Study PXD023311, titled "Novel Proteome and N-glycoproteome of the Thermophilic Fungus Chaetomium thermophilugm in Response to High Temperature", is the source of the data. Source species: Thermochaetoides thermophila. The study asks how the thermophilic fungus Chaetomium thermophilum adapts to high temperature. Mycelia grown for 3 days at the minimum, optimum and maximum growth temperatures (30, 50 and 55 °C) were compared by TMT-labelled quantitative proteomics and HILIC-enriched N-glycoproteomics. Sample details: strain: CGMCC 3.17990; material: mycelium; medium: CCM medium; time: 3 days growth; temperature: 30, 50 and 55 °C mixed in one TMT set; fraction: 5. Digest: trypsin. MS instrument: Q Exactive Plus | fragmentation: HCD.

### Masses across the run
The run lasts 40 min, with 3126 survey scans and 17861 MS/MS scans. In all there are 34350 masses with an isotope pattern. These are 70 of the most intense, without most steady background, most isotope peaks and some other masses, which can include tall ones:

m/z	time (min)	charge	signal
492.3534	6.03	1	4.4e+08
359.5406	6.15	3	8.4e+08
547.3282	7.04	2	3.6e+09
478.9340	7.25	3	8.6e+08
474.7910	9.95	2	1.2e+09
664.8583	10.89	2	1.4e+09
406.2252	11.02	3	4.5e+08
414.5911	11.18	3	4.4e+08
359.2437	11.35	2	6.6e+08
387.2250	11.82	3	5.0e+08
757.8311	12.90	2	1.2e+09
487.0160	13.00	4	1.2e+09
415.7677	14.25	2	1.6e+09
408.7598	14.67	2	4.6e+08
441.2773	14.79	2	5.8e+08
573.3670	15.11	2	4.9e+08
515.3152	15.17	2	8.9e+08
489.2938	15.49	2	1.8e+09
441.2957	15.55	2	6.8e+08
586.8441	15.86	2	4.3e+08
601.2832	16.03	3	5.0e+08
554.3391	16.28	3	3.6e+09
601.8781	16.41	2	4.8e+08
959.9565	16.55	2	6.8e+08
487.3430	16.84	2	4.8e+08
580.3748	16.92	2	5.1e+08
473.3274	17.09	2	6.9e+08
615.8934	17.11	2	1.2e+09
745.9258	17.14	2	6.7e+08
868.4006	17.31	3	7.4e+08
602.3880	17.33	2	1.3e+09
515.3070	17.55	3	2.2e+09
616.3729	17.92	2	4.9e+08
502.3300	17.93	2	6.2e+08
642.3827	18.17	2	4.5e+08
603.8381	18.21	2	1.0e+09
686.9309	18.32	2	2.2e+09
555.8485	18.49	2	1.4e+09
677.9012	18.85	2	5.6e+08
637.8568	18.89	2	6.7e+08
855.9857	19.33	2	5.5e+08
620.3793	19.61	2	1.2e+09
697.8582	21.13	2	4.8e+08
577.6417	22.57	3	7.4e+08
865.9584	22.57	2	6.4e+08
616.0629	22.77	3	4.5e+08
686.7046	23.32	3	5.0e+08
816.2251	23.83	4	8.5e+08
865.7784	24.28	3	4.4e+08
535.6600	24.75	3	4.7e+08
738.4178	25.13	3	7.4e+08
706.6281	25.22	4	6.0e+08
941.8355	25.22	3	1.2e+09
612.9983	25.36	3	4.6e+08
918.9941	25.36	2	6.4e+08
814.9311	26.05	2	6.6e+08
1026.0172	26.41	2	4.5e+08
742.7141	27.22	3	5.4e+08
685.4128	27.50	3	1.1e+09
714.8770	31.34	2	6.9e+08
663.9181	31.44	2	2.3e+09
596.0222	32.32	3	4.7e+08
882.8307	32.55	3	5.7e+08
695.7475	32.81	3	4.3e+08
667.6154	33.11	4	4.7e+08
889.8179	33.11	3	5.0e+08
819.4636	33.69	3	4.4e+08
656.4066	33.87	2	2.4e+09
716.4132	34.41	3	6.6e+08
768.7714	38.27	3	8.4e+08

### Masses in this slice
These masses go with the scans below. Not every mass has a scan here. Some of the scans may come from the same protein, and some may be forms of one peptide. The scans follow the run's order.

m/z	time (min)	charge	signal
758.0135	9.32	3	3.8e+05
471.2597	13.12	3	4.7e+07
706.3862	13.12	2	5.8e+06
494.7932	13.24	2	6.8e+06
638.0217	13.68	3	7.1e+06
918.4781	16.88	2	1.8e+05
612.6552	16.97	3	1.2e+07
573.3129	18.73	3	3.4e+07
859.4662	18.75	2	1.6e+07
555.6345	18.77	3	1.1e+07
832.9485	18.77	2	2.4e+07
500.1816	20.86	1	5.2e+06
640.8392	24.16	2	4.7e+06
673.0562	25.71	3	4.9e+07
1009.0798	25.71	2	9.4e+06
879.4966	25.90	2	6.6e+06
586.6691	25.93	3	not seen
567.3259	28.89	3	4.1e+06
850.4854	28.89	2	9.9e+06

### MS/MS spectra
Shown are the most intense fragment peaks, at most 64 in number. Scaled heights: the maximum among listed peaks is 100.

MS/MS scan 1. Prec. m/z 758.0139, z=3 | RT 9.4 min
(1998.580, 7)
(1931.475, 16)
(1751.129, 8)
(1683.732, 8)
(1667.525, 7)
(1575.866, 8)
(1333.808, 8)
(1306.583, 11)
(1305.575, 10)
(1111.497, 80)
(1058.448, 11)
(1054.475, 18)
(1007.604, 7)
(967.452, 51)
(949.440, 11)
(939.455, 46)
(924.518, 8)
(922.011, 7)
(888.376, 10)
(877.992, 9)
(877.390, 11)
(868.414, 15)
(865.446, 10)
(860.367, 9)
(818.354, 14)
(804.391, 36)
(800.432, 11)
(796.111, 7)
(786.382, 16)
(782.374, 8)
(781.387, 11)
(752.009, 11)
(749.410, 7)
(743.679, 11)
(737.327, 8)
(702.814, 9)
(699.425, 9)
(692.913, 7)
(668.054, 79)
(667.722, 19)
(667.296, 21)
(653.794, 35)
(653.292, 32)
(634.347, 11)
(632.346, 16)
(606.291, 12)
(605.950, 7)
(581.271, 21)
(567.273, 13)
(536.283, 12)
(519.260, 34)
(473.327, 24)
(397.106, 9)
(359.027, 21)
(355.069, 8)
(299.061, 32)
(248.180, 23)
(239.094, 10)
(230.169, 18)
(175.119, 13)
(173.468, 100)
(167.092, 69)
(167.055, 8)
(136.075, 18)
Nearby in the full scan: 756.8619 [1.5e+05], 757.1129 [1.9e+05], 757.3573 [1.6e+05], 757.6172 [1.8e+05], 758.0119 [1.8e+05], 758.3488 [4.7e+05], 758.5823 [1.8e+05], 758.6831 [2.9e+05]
Leading candidate: [TMT6plex]-SSDSPTYH[Carbamidomethyl]GDASGSTPTYR (confidence 75%); alternatively other (confidence 25%)
Source protein: MAP kinase kinase-like protein (CTHT_0051090, G0SDA6, Chaetomium thermophilum), if the peptide is right
Peak assignments:
- immonium Y, 136.075
- y1, 175.119
- cleaved tag, 230.169
- b3, 519.260
- y4, 536.283
- b8++, 581.271
- b4, 606.291
- y12++, 653.292
- y12++ M+1, 653.794
- b10++, 667.296
- b11++, 702.814
- b12-H2O++, 737.327
- precursor-H2O+++, 752.009
- y7, 781.387
- b6-H2O, 786.382
- b6, 804.391
- b14++, 818.354
- y8, 868.414
- y16++, 877.390
- y9, 939.455
- b7-H2O, 949.440
- b7, 967.452
- y10, 1054.475
- y11, 1111.497
- y12, 1305.575
- y12 M+1, 1306.583

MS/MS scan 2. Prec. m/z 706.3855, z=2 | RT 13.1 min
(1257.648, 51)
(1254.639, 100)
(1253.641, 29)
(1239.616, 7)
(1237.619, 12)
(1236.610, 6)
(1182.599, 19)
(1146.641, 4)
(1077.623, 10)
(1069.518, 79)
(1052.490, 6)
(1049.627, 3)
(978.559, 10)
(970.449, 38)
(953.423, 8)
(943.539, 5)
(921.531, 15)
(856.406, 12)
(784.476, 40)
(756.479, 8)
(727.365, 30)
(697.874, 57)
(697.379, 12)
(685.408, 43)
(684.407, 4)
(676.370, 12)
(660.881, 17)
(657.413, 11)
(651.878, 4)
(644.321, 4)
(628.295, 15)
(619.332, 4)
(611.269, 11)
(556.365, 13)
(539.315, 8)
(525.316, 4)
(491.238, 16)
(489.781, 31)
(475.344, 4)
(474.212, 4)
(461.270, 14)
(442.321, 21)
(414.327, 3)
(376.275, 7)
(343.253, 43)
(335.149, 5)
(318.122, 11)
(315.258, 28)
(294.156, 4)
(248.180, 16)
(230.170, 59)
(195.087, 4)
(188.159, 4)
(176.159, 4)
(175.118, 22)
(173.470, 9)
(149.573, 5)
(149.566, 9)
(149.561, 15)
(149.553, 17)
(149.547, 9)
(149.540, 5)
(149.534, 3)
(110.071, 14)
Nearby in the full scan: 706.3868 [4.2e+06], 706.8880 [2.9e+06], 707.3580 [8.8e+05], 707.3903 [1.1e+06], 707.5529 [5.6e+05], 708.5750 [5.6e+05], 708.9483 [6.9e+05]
Leading candidate: [TMT6plex]-IVNEVHGVC[Carbamidomethyl]R (confidence 99%)
Source protein: GMP synthase [glutamine-hydrolyzing] (CTHT_0036600, G0S7K1, Chaetomium thermophilum)
Peak assignments:
- immonium H, 110.071
- y1, 175.118
- int(HG), 195.087
- cleaved tag, 230.170
- int(VHG), 294.156
- a1, 315.258
- y2-NH3, 318.122
- y2, 335.149
- b1, 343.253
- a2, 414.327
- b2, 442.321
- b6++, 461.270
- y4-NH3, 474.212
- b7++, 489.781
- y4, 491.238
- b8++, 539.315
- b3, 556.365
- y5-NH3, 611.269
- b9++, 619.332
- y5, 628.295
- a4, 657.413
- b4, 685.408
- precursor-H2O++, 697.379
- precursor-NH3++, 697.874
- y6, 727.365
- a5, 756.479
- b5, 784.476
- y7, 856.406
- b6, 921.531
- y8-NH3, 953.423
- y8, 970.449
- b7, 978.559
- a8, 1049.627
- y9-NH3, 1052.490
- y9, 1069.518
- b8, 1077.623

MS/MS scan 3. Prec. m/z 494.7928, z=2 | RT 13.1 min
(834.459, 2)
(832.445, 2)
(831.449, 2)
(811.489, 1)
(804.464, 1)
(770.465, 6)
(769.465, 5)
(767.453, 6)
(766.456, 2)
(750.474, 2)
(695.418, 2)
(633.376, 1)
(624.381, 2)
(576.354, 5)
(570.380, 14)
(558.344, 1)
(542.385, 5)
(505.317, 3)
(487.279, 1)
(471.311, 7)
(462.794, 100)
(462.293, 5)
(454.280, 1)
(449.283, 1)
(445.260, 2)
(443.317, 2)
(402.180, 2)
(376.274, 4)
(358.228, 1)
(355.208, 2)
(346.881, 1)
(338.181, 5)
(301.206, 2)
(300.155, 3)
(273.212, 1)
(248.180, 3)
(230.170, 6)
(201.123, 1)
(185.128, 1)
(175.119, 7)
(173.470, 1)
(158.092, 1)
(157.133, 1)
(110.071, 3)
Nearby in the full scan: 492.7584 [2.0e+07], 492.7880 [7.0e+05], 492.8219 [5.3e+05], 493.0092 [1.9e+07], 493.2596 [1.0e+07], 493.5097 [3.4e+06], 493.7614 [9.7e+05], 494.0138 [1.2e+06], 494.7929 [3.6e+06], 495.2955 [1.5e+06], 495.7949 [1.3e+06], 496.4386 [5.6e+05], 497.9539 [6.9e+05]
Leading candidate: [TMT6plex]-AGLVPM[Oxidation]R (confidence 98%)
Source protein: dihydroxy-acid dehydratase (CTHT_0068400, G0SH22, Chaetomium thermophilum)
Peak assignments:
- y1-NH3, 158.092
- y1, 175.119
- cleaved tag, 230.170
- a1, 273.212
- b1, 301.206
- y3-CH4SO, 355.208
- b2, 358.228
- y3-NH3, 402.180
- a3, 443.317
- precursor-CH4SO++, 462.794
- b3, 471.311
- a4, 542.385
- b4, 570.380
- y6-CH4SO, 624.381
- b6-CH4SO, 750.474

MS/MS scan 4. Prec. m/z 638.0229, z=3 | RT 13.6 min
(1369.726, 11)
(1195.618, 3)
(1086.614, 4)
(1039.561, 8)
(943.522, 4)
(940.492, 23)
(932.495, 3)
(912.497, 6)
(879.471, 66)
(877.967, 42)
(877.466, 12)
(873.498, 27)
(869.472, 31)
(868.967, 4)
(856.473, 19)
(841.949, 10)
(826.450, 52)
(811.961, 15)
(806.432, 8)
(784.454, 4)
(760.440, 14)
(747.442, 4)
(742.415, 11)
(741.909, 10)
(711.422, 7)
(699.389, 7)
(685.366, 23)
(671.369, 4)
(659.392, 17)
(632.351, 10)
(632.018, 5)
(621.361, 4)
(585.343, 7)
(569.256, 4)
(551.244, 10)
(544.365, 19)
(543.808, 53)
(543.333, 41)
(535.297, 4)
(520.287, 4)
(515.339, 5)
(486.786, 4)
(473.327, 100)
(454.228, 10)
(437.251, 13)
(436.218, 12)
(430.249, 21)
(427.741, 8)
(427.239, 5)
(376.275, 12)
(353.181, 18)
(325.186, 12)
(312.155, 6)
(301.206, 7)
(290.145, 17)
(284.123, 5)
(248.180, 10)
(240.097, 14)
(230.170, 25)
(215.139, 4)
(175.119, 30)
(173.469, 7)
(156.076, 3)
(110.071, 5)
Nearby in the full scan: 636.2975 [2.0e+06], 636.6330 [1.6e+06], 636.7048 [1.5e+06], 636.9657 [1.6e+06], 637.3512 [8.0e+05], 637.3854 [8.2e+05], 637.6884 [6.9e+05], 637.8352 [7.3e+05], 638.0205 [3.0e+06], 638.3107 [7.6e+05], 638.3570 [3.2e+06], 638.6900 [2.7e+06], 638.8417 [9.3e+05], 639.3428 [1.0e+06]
Leading candidate: unidentified

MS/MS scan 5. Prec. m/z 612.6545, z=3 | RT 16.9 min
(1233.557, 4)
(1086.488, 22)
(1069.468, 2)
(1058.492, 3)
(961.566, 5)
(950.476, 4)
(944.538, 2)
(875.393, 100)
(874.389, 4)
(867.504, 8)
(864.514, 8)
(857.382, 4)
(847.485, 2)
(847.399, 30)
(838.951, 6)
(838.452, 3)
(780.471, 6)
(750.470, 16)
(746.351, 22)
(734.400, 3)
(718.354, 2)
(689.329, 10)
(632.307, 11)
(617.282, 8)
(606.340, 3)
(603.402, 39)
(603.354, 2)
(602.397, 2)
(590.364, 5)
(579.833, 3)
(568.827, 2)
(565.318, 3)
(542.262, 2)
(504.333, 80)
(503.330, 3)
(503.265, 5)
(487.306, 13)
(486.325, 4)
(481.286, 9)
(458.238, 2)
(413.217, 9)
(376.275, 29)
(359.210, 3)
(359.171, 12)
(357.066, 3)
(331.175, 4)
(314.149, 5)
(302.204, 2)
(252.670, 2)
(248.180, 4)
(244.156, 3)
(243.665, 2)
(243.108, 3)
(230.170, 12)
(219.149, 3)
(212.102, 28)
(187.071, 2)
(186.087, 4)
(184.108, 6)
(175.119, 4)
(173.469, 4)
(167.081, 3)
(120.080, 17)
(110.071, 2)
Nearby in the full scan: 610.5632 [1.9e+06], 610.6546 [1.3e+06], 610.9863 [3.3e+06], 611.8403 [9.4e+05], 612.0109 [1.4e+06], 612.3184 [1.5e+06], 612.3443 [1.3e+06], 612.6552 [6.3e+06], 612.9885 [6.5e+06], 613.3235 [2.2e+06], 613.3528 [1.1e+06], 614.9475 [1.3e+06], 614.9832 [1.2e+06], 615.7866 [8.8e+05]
Leading candidate: [TMT6plex]-EGSEGGEPNFVQK[TMT6plex] (confidence 99%)
Source protein: aspartyl aminopeptidase (CTHT_0070450, G0SHL4, Chaetomium thermophilum)
Peak assignments:
- immonium F, 120.080
- int(PN-CO), 184.108
- int(EG), 187.071
- int(PN), 212.102
- cleaved tag, 230.170
- y2-NH3++, 244.156
- y2++, 252.670
- y3++, 302.204
- int(PNF), 359.171
- b1, 359.210
- y1, 376.275
- int(PNFV), 458.238
- y6++, 481.286
- y2-H2O, 486.325
- y2-NH3, 487.306
- b3, 503.265
- y2, 504.333
- y8-H2O++, 565.318
- y3, 603.402
- b4, 632.307
- b5, 689.329
- a6, 718.354
- b6, 746.351
- y4, 750.470
- a7, 847.399
- y5-NH3, 847.485
- b7-H2O, 857.382
- y5, 864.514
- b7, 875.393
- y6-NH3, 944.538
- y6, 961.566
- a9, 1058.492
- b9-NH3, 1069.468
- b9, 1086.488
- b10, 1233.557

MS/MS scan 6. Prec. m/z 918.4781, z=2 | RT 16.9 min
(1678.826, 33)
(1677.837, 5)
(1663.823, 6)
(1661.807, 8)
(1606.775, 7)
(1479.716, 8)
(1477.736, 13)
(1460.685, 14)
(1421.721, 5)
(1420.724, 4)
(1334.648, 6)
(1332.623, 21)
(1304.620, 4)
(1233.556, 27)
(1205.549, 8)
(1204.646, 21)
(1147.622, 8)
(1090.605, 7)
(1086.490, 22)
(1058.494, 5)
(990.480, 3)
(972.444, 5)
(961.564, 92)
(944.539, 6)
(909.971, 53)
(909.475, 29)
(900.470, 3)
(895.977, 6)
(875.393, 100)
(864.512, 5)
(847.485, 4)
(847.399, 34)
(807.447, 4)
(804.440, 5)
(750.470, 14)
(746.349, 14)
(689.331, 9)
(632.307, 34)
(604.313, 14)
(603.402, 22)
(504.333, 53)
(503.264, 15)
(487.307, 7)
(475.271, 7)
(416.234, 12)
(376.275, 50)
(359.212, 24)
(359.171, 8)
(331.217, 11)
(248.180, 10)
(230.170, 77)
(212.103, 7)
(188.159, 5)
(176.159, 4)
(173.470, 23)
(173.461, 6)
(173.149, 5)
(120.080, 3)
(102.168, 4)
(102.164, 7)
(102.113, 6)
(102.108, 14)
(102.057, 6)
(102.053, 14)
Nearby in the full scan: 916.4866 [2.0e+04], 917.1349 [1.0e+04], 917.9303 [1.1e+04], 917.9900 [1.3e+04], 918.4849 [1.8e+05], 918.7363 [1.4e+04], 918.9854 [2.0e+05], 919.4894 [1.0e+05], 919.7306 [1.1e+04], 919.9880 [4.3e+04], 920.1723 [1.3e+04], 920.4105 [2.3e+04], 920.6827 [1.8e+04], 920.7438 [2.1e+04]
The same neutral mass as scan 5, at another charge and at about the same time. The peaks in common include scan 5's b9, b10, y1, y2, y3, y4, y5 and y6.
Leading candidate: [TMT6plex]-EGSEGGEPNFVQK[TMT6plex] (confidence 99%)
Source protein: aspartyl aminopeptidase (CTHT_0070450, G0SHL4, Chaetomium thermophilum)
Peak assignments:
- immonium F, 120.080
- int(PN), 212.103
- cleaved tag, 230.170
- a1, 331.217
- int(PNF), 359.171
- b1, 359.212
- y1, 376.275
- b2, 416.234
- a3, 475.271
- y2-NH3, 487.307
- b3, 503.264
- y2, 504.333
- y3, 603.402
- a4, 604.313
- b4, 632.307
- b5, 689.331
- b6, 746.349
- y4, 750.470
- a7, 847.399
- y5-NH3, 847.485
- y5, 864.512
- b7, 875.393
- precursor-H2O++, 909.475
- precursor-NH3++, 909.971
- y6-NH3, 944.539
- y6, 961.564
- b8, 972.444
- a9, 1058.494
- b9, 1086.490
- y7, 1090.605
- y8, 1147.622
- y9, 1204.646
- b10, 1233.556
- a11, 1304.620
- b11, 1332.623
- y11, 1420.724
- y11 M+1, 1421.721
- b12, 1460.685
- y12, 1477.736

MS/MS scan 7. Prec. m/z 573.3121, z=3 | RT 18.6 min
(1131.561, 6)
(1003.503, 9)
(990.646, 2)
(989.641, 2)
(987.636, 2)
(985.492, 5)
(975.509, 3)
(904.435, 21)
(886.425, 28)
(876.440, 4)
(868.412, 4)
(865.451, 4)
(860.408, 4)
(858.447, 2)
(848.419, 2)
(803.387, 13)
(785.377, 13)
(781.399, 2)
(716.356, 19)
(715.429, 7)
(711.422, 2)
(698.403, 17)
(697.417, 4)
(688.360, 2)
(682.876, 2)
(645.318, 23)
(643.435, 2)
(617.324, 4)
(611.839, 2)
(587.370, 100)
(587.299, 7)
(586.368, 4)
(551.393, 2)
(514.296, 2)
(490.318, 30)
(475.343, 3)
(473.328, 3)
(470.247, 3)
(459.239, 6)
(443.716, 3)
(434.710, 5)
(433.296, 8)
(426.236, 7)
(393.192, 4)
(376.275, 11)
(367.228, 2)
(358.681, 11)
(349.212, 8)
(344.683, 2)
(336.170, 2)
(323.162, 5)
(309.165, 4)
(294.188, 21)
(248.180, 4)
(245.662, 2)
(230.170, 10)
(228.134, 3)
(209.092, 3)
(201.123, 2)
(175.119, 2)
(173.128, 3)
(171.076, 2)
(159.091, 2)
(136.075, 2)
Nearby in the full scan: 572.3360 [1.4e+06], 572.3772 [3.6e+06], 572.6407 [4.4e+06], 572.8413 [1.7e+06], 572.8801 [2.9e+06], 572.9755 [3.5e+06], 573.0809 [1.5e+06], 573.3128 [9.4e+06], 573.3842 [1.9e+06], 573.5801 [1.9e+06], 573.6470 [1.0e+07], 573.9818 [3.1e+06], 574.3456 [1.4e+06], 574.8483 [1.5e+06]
Leading candidate: [TMT6plex]-DNWASTVQPGGK[TMT6plex] (confidence 99%)
Source protein: aspartyl aminopeptidase (CTHT_0070450, G0SHL4, Chaetomium thermophilum)
Peak assignments:
- immonium W, 159.091
- int(TV-CO), 173.128
- int(TV), 201.123
- int(VQ), 228.134
- cleaved tag, 230.170
- y3++, 245.662
- y4++, 294.188
- y1, 376.275
- int(TVQP), 426.236
- y2, 433.296
- b2, 459.239
- y3, 490.318
- y4, 587.370
- a3, 617.324
- b3, 645.318
- a4, 688.360
- y5-NH3, 698.403
- y5, 715.429
- b4, 716.356
- b5-H2O, 785.377
- b5, 803.387
- a6, 876.440
- b6-H2O, 886.425
- b6, 904.435
- a7, 975.509
- b7-H2O, 985.492
- b7, 1003.503
- b8, 1131.561

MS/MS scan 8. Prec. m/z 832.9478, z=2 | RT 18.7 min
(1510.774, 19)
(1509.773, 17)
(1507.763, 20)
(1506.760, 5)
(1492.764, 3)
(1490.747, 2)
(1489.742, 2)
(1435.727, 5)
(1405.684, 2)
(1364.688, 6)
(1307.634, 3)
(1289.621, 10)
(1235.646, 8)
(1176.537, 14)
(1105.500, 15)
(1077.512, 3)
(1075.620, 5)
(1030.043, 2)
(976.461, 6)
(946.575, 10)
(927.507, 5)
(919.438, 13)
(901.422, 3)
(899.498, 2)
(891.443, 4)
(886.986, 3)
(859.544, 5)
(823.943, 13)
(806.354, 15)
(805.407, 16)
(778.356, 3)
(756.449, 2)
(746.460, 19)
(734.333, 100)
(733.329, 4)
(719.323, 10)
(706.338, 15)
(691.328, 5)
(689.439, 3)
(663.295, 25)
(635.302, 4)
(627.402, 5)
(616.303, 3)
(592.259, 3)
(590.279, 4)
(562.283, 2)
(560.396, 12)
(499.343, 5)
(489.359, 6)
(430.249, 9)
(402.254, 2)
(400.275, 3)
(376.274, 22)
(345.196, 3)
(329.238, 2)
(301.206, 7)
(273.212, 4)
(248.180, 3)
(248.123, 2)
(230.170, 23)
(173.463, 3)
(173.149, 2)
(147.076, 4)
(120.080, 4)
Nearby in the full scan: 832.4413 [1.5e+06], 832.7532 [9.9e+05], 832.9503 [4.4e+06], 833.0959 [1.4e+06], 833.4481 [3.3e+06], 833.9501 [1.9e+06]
Leading candidate: [TMT6plex]-AEC[Carbamidomethyl]ESIGEAIK[TMT6plex] (confidence 99%)
Source protein: dihydroxy-acid dehydratase (CTHT_0068400, G0SH22, Chaetomium thermophilum)
Peak assignments:
- cleaved tag, 230.170
- a1, 273.212
- b1, 301.206
- y1, 376.274
- a2, 402.254
- b2, 430.249
- y2, 489.359
- y3, 560.396
- a3, 562.283
- b3, 590.279
- y4, 689.439
- a4, 691.328
- b4, 719.323
- y5, 746.460
- a5, 778.356
- b5, 806.354
- precursor-H2O++, 823.943
- y6, 859.544
- a6, 891.443
- b6-H2O, 901.422
- b6, 919.438
- y7, 946.575
- b7, 976.461
- y8, 1075.620
- a8, 1077.512
- b8, 1105.500
- b9, 1176.537
- y9, 1235.646
- b10, 1289.621
- y10, 1364.688

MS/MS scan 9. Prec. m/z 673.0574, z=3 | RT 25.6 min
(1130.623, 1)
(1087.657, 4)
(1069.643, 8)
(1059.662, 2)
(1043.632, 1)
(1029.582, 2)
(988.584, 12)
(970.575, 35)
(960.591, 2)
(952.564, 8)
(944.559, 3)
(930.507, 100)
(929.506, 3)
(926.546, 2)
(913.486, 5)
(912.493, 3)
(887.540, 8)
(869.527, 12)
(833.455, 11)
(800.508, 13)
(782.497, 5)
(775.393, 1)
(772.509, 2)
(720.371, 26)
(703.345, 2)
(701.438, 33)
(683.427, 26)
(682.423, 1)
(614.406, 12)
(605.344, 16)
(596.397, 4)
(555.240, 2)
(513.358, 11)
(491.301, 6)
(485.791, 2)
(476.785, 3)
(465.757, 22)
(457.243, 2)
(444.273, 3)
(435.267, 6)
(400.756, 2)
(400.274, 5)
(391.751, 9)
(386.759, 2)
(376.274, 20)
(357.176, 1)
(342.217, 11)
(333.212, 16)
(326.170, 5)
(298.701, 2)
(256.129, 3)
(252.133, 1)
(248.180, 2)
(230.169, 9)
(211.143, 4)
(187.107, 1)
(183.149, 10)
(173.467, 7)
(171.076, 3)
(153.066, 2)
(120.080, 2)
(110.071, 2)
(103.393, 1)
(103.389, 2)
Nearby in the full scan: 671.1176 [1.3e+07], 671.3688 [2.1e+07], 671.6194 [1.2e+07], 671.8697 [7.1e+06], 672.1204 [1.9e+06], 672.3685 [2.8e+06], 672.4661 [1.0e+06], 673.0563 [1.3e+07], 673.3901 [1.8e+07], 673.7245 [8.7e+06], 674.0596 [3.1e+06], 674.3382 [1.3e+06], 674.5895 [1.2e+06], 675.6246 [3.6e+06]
Leading candidate: [TMT6plex]-GLITSVSTVPLDNDK[TMT6plex] (confidence 99%)
Source protein: aspartyl aminopeptidase (CTHT_0070450, G0SHL4, Chaetomium thermophilum)
Peak assignments:
- int(PL-CO), 183.149
- int(SV), 187.107
- int(PL), 211.143
- cleaved tag, 230.169
- int(PLD), 326.170
- y1, 376.274
- b2, 400.274
- y6-NH3++, 457.243
- y6++, 465.757
- y2, 491.301
- b3, 513.358
- int(PLDND), 555.240
- b4-H2O, 596.397
- y3, 605.344
- b4, 614.406
- b5-H2O, 683.427
- b5, 701.438
- y4-NH3, 703.345
- y4, 720.371
- a6, 772.509
- b6-H2O, 782.497
- b6, 800.508
- y5, 833.455
- b7-H2O, 869.527
- b7, 887.540
- y6-H2O, 912.493
- y6-NH3, 913.486
- y6, 930.507
- a8, 960.591
- b8-H2O, 970.575
- b8, 988.584
- y7, 1029.582
- a9, 1059.662
- b9-H2O, 1069.643
- b9, 1087.657
- y8, 1130.623

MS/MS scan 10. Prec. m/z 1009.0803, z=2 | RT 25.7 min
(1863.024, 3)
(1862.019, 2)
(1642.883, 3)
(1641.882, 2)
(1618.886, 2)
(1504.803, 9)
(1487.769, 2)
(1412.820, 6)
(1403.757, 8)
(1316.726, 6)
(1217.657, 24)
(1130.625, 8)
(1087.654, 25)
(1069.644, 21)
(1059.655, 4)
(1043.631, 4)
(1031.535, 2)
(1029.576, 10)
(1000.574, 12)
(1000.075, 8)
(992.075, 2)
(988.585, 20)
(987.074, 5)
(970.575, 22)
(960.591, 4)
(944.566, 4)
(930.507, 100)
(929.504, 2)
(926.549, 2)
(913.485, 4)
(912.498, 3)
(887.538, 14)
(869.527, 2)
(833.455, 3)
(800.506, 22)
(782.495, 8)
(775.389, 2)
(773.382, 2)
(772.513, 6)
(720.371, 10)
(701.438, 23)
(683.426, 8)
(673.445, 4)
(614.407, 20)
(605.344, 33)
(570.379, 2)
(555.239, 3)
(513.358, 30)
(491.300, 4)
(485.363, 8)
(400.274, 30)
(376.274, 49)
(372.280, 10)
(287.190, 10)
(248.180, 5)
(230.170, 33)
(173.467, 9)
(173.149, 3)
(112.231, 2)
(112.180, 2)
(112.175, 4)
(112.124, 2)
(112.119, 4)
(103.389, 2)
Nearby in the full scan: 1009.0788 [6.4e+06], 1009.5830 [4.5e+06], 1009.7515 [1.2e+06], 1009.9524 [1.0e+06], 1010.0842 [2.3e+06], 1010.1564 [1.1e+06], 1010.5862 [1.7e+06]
Same neutral mass as scan 9, in a different charge state and at about the same time. The peaks in common include that scan's y1, y2, y3, y4, y5, y6, y7 and y8.
Leading candidate: [TMT6plex]-GLITSVSTVPLDNDK[TMT6plex] (confidence 99%)
Source protein: aspartyl aminopeptidase (CTHT_0070450, G0SHL4, Chaetomium thermophilum)
Peak assignments:
- cleaved tag, 230.170
- b1, 287.190
- a2, 372.280
- y1, 376.274
- b2, 400.274
- a3, 485.363
- y2, 491.300
- b3, 513.358
- int(PLDND), 555.239
- y3, 605.344
- b4, 614.407
- a5, 673.445
- b5-H2O, 683.426
- b5, 701.438
- y4, 720.371
- a6, 772.513
- b6-H2O, 782.495
- b6, 800.506
- y5, 833.455
- b7-H2O, 869.527
- b7, 887.538
- y6-H2O, 912.498
- y6-NH3, 913.485
- y6, 930.507
- a8, 960.591
- b8-H2O, 970.575
- b8, 988.585
- precursor-H2O++, 1000.075
- precursor-NH3++, 1000.574
- y7, 1029.576
- a9, 1059.655
- b9-H2O, 1069.644
- b9, 1087.654
- y8, 1130.625
- y9, 1217.657
- y10, 1316.726
- y11, 1403.757
- b12, 1412.820
- y12-NH3, 1487.769
- y12, 1504.803
- b14, 1641.882
- b14 M+1, 1642.883

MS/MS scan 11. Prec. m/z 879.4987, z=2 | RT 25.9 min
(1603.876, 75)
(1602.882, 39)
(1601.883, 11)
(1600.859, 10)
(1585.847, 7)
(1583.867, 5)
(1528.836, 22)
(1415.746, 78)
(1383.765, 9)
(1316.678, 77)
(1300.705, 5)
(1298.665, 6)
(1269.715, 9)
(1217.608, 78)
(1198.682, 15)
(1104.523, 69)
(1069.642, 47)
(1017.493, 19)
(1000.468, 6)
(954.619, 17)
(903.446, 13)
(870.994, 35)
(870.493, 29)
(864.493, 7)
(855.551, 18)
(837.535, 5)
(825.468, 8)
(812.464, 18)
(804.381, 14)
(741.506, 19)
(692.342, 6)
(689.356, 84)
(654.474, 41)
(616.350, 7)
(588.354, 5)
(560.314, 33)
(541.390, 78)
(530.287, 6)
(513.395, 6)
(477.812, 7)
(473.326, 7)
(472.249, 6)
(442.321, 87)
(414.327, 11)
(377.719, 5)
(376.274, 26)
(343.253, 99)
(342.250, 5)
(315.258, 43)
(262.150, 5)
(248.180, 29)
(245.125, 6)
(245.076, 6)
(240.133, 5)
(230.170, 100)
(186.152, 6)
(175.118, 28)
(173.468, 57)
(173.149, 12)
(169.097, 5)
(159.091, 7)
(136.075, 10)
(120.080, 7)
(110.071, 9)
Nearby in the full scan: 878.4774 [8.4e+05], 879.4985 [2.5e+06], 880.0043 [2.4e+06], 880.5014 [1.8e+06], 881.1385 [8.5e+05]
Leading candidate: [TMT6plex]-LVVLSNVDEANISR (confidence 99%)
Source protein: Uncharacterized protein (CTHT_0073750, G0SHX9, Chaetomium thermophilum)
Peak assignments:
- y1, 175.118
- cleaved tag, 230.170
- int(DE), 245.076
- y2-NH3, 245.125
- y2, 262.150
- a1, 315.258
- b1, 343.253
- a2, 414.327
- b2, 442.321
- y4-NH3, 472.249
- a3, 513.395
- b3, 541.390
- y5, 560.314
- b4, 654.474
- y6, 689.356
- b5, 741.506
- y7, 804.381
- b6-H2O, 837.535
- b6, 855.551
- precursor-H2O++, 870.493
- precursor-NH3++, 870.994
- y8, 903.446
- b7, 954.619
- y9-NH3, 1000.468
- y9, 1017.493
- b8, 1069.642
- y10, 1104.523
- b9, 1198.682
- y11, 1217.608
- b10, 1269.715
- y12-H2O, 1298.665
- y12, 1316.678
- b11, 1383.765
- y13, 1415.746
- b13, 1583.867

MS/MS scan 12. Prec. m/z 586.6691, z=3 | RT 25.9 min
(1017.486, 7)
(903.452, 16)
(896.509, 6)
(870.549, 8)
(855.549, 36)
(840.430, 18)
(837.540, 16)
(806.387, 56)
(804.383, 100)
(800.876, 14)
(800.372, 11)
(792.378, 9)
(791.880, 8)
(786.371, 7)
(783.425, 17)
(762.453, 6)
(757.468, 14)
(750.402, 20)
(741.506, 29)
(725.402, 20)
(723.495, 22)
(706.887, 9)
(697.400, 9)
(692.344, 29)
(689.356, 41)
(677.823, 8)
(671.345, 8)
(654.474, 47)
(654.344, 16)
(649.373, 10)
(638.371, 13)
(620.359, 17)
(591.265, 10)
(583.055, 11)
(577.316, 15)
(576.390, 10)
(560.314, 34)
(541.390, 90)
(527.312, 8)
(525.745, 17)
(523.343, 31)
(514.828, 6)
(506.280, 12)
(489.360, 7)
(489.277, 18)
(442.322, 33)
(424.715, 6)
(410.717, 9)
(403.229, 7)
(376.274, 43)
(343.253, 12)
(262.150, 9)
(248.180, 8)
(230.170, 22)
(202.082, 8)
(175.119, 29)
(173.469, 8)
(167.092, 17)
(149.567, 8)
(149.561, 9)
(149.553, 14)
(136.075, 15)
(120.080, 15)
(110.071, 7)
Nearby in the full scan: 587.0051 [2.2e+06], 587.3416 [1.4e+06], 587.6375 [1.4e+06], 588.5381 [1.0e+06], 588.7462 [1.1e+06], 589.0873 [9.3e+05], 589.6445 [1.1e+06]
Same neutral mass as scan 11, in a different charge state and at about the same time. Recurring here: that scan's b6, y1, y2, y5, y6, y7, y8 and y9.
Leading candidate: [TMT6plex]-LVVLSNVDEANISR (confidence 99%)
Source protein: Uncharacterized protein (CTHT_0073750, G0SHX9, Chaetomium thermophilum)
Peak assignments:
- y1, 175.119
- int(SN), 202.082
- cleaved tag, 230.170
- y2, 262.150
- b1, 343.253
- b2, 442.322
- y4, 489.277
- b3, 541.390
- y5, 560.314
- b4, 654.474
- y6-H2O, 671.345
- y6, 689.356
- b5-H2O, 723.495
- b5, 741.506
- y7-H2O, 786.371
- y7, 804.383
- b6-H2O, 837.540
- b6, 855.549
- y8, 903.452
- y9, 1017.486

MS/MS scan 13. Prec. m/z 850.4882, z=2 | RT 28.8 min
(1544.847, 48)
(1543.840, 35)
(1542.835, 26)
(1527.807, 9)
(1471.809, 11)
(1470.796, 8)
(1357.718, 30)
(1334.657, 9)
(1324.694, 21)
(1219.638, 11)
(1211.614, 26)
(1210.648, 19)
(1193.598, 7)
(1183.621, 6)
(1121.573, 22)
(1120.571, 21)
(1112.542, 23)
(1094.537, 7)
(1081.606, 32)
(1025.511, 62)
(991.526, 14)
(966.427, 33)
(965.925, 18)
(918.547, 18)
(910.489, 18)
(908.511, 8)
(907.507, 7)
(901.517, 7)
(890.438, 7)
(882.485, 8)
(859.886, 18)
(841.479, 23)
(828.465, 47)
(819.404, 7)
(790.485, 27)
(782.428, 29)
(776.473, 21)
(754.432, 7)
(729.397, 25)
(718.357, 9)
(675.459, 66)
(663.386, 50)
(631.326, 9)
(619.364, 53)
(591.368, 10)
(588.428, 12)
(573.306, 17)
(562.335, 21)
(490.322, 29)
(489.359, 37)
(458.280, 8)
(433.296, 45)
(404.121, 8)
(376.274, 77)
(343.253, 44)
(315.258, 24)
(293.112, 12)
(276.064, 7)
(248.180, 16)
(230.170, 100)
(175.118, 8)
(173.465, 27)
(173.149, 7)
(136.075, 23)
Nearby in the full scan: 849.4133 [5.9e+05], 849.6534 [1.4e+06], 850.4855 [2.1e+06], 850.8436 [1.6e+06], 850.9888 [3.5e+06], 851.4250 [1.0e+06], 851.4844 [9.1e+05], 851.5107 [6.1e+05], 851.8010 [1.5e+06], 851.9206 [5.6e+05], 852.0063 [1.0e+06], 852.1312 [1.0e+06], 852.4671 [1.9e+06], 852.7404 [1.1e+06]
Leading candidate: [TMT6plex]-LFEYQDSVLK[TMT6plex] (confidence 99%)
Source protein: Signal recognition particle subunit SRP72 (CTHT_0028810, G0S7U1, Chaetomium thermophilum)
Peak assignments:
- immonium Y, 136.075
- cleaved tag, 230.170
- int(EY), 293.112
- a1, 315.258
- b1, 343.253
- y1, 376.274
- y2, 489.359
- b2, 490.322
- y3, 588.428
- a3, 591.368
- b3, 619.364
- y4, 675.459
- a4, 754.432
- b4, 782.428
- y5, 790.485
- precursor-H2O++, 841.479
- a5, 882.485
- y6-NH3, 901.517
- b5, 910.489
- y6, 918.547
- b6, 1025.511
- y7, 1081.606
- b7-H2O, 1094.537
- b7, 1112.542
- a8, 1183.621
- b8-H2O, 1193.598
- y8, 1210.648
- b8, 1211.614
- b9, 1324.694
- y9, 1357.718

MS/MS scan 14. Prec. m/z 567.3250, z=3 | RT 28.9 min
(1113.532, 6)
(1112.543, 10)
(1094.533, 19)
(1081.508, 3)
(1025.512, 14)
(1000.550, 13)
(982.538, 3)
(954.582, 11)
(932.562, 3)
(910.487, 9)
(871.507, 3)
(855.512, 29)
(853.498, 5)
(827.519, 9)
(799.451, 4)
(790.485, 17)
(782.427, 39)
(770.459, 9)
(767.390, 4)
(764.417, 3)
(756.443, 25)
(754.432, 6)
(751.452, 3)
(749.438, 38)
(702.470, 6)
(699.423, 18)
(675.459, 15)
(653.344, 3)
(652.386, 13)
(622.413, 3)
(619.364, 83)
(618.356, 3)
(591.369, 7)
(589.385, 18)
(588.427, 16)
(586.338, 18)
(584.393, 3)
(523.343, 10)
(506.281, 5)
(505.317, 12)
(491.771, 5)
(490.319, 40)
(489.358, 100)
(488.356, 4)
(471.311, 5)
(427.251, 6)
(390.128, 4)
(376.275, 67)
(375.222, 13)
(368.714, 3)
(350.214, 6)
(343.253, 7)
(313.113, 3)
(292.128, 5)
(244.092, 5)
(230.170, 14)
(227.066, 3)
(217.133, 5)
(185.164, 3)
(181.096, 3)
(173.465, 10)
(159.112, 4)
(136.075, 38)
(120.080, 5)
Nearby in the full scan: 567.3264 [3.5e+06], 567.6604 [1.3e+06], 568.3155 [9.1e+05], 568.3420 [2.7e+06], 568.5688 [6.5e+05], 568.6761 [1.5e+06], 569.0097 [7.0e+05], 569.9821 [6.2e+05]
The same neutral mass as scan 13, at another charge and at about the same time. Shared peaks include scan 13's b5, b6, b7, y1, y2, y3, y4 and y5.
Leading candidate: [TMT6plex]-LFEYQDSVLK[TMT6plex] (confidence 99%)
Source protein: Signal recognition particle subunit SRP72 (CTHT_0028810, G0S7U1, Chaetomium thermophilum)
Peak assignments:
- immonium F, 120.080
- immonium Y, 136.075
- cleaved tag, 230.170
- int(QD), 244.092
- int(YQ), 292.128
- b1, 343.253
- y1, 376.275
- y2, 489.358
- b2, 490.319
- y3, 588.427
- a3, 591.369
- b3, 619.364
- y4, 675.459
- a4, 754.432
- b4-H2O, 764.417
- b4, 782.427
- y5, 790.485
- b5, 910.487
- b6, 1025.512
- b7-H2O, 1094.533
- b7, 1112.543
Probable co-eluting peptide: [TMT6plex]-DLQLATELVNK[TMT6plex] (3+), giving b3 586.338, y3 589.385, b4 699.423, y4 702.470, b5 770.459, b6 871.507, y6 932.562, b7 1000.550

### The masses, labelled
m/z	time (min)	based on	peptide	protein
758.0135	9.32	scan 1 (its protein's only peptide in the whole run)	[TMT6plex]-SSDSPTYH[Carbamidomethyl]GDASGSTPTYR (uncertain)	MAP kinase kinase-like protein (G0SDA6), if the peptide is right (rests on one peptide)
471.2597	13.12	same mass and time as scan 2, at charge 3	[TMT6plex]-IVNEVHGVC[Carbamidomethyl]R	GMP synthase [glutamine-hydrolyzing] (G0S7K1)
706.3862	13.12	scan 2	[TMT6plex]-IVNEVHGVC[Carbamidomethyl]R	GMP synthase [glutamine-hydrolyzing] (G0S7K1)
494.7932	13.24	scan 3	[TMT6plex]-AGLVPM[Oxidation]R	dihydroxy-acid dehydratase (G0SH22)
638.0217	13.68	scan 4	unknown	-
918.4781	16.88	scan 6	[TMT6plex]-EGSEGGEPNFVQK[TMT6plex]	aspartyl aminopeptidase (G0SHL4)
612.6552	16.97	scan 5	[TMT6plex]-EGSEGGEPNFVQK[TMT6plex]	aspartyl aminopeptidase (G0SHL4)
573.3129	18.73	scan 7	[TMT6plex]-DNWASTVQPGGK[TMT6plex]	aspartyl aminopeptidase (G0SHL4)
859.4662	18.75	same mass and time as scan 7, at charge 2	[TMT6plex]-DNWASTVQPGGK[TMT6plex]	aspartyl aminopeptidase (G0SHL4)
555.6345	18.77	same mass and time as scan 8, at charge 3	[TMT6plex]-AEC[Carbamidomethyl]ESIGEAIK[TMT6plex]	dihydroxy-acid dehydratase (G0SH22)
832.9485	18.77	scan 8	[TMT6plex]-AEC[Carbamidomethyl]ESIGEAIK[TMT6plex]	dihydroxy-acid dehydratase (G0SH22)
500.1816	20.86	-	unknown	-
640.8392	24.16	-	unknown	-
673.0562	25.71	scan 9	[TMT6plex]-GLITSVSTVPLDNDK[TMT6plex]	aspartyl aminopeptidase (G0SHL4)
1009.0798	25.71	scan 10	[TMT6plex]-GLITSVSTVPLDNDK[TMT6plex]	aspartyl aminopeptidase (G0SHL4)
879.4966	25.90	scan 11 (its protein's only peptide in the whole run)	[TMT6plex]-LVVLSNVDEANISR	Uncharacterized protein (G0SHX9) (rests on one peptide)
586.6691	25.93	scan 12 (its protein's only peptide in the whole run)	[TMT6plex]-LVVLSNVDEANISR	Uncharacterized protein (G0SHX9) (rests on one peptide)
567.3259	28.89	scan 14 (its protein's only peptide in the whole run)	[TMT6plex]-LFEYQDSVLK[TMT6plex]	Signal recognition particle subunit SRP72 (G0S7U1) (rests on one peptide)
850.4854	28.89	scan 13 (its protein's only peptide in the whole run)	[TMT6plex]-LFEYQDSVLK[TMT6plex]	Signal recognition particle subunit SRP72 (G0S7U1) (rests on one peptide)

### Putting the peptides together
- Scans 3 and 8: 2 peptides of dihydroxy-acid dehydratase (CTHT_0068400, G0SH22, Chaetomium thermophilum). These scans cover residues 107-113 and 270-280 of its 605 residues.
- Scans 5, 6, 7, 9 and 10: 3 peptides of aspartyl aminopeptidase (CTHT_0070450, G0SHL4, Chaetomium thermophilum). These scans cover residues 43-54, 135-147 and 275-289 of its 484 residues.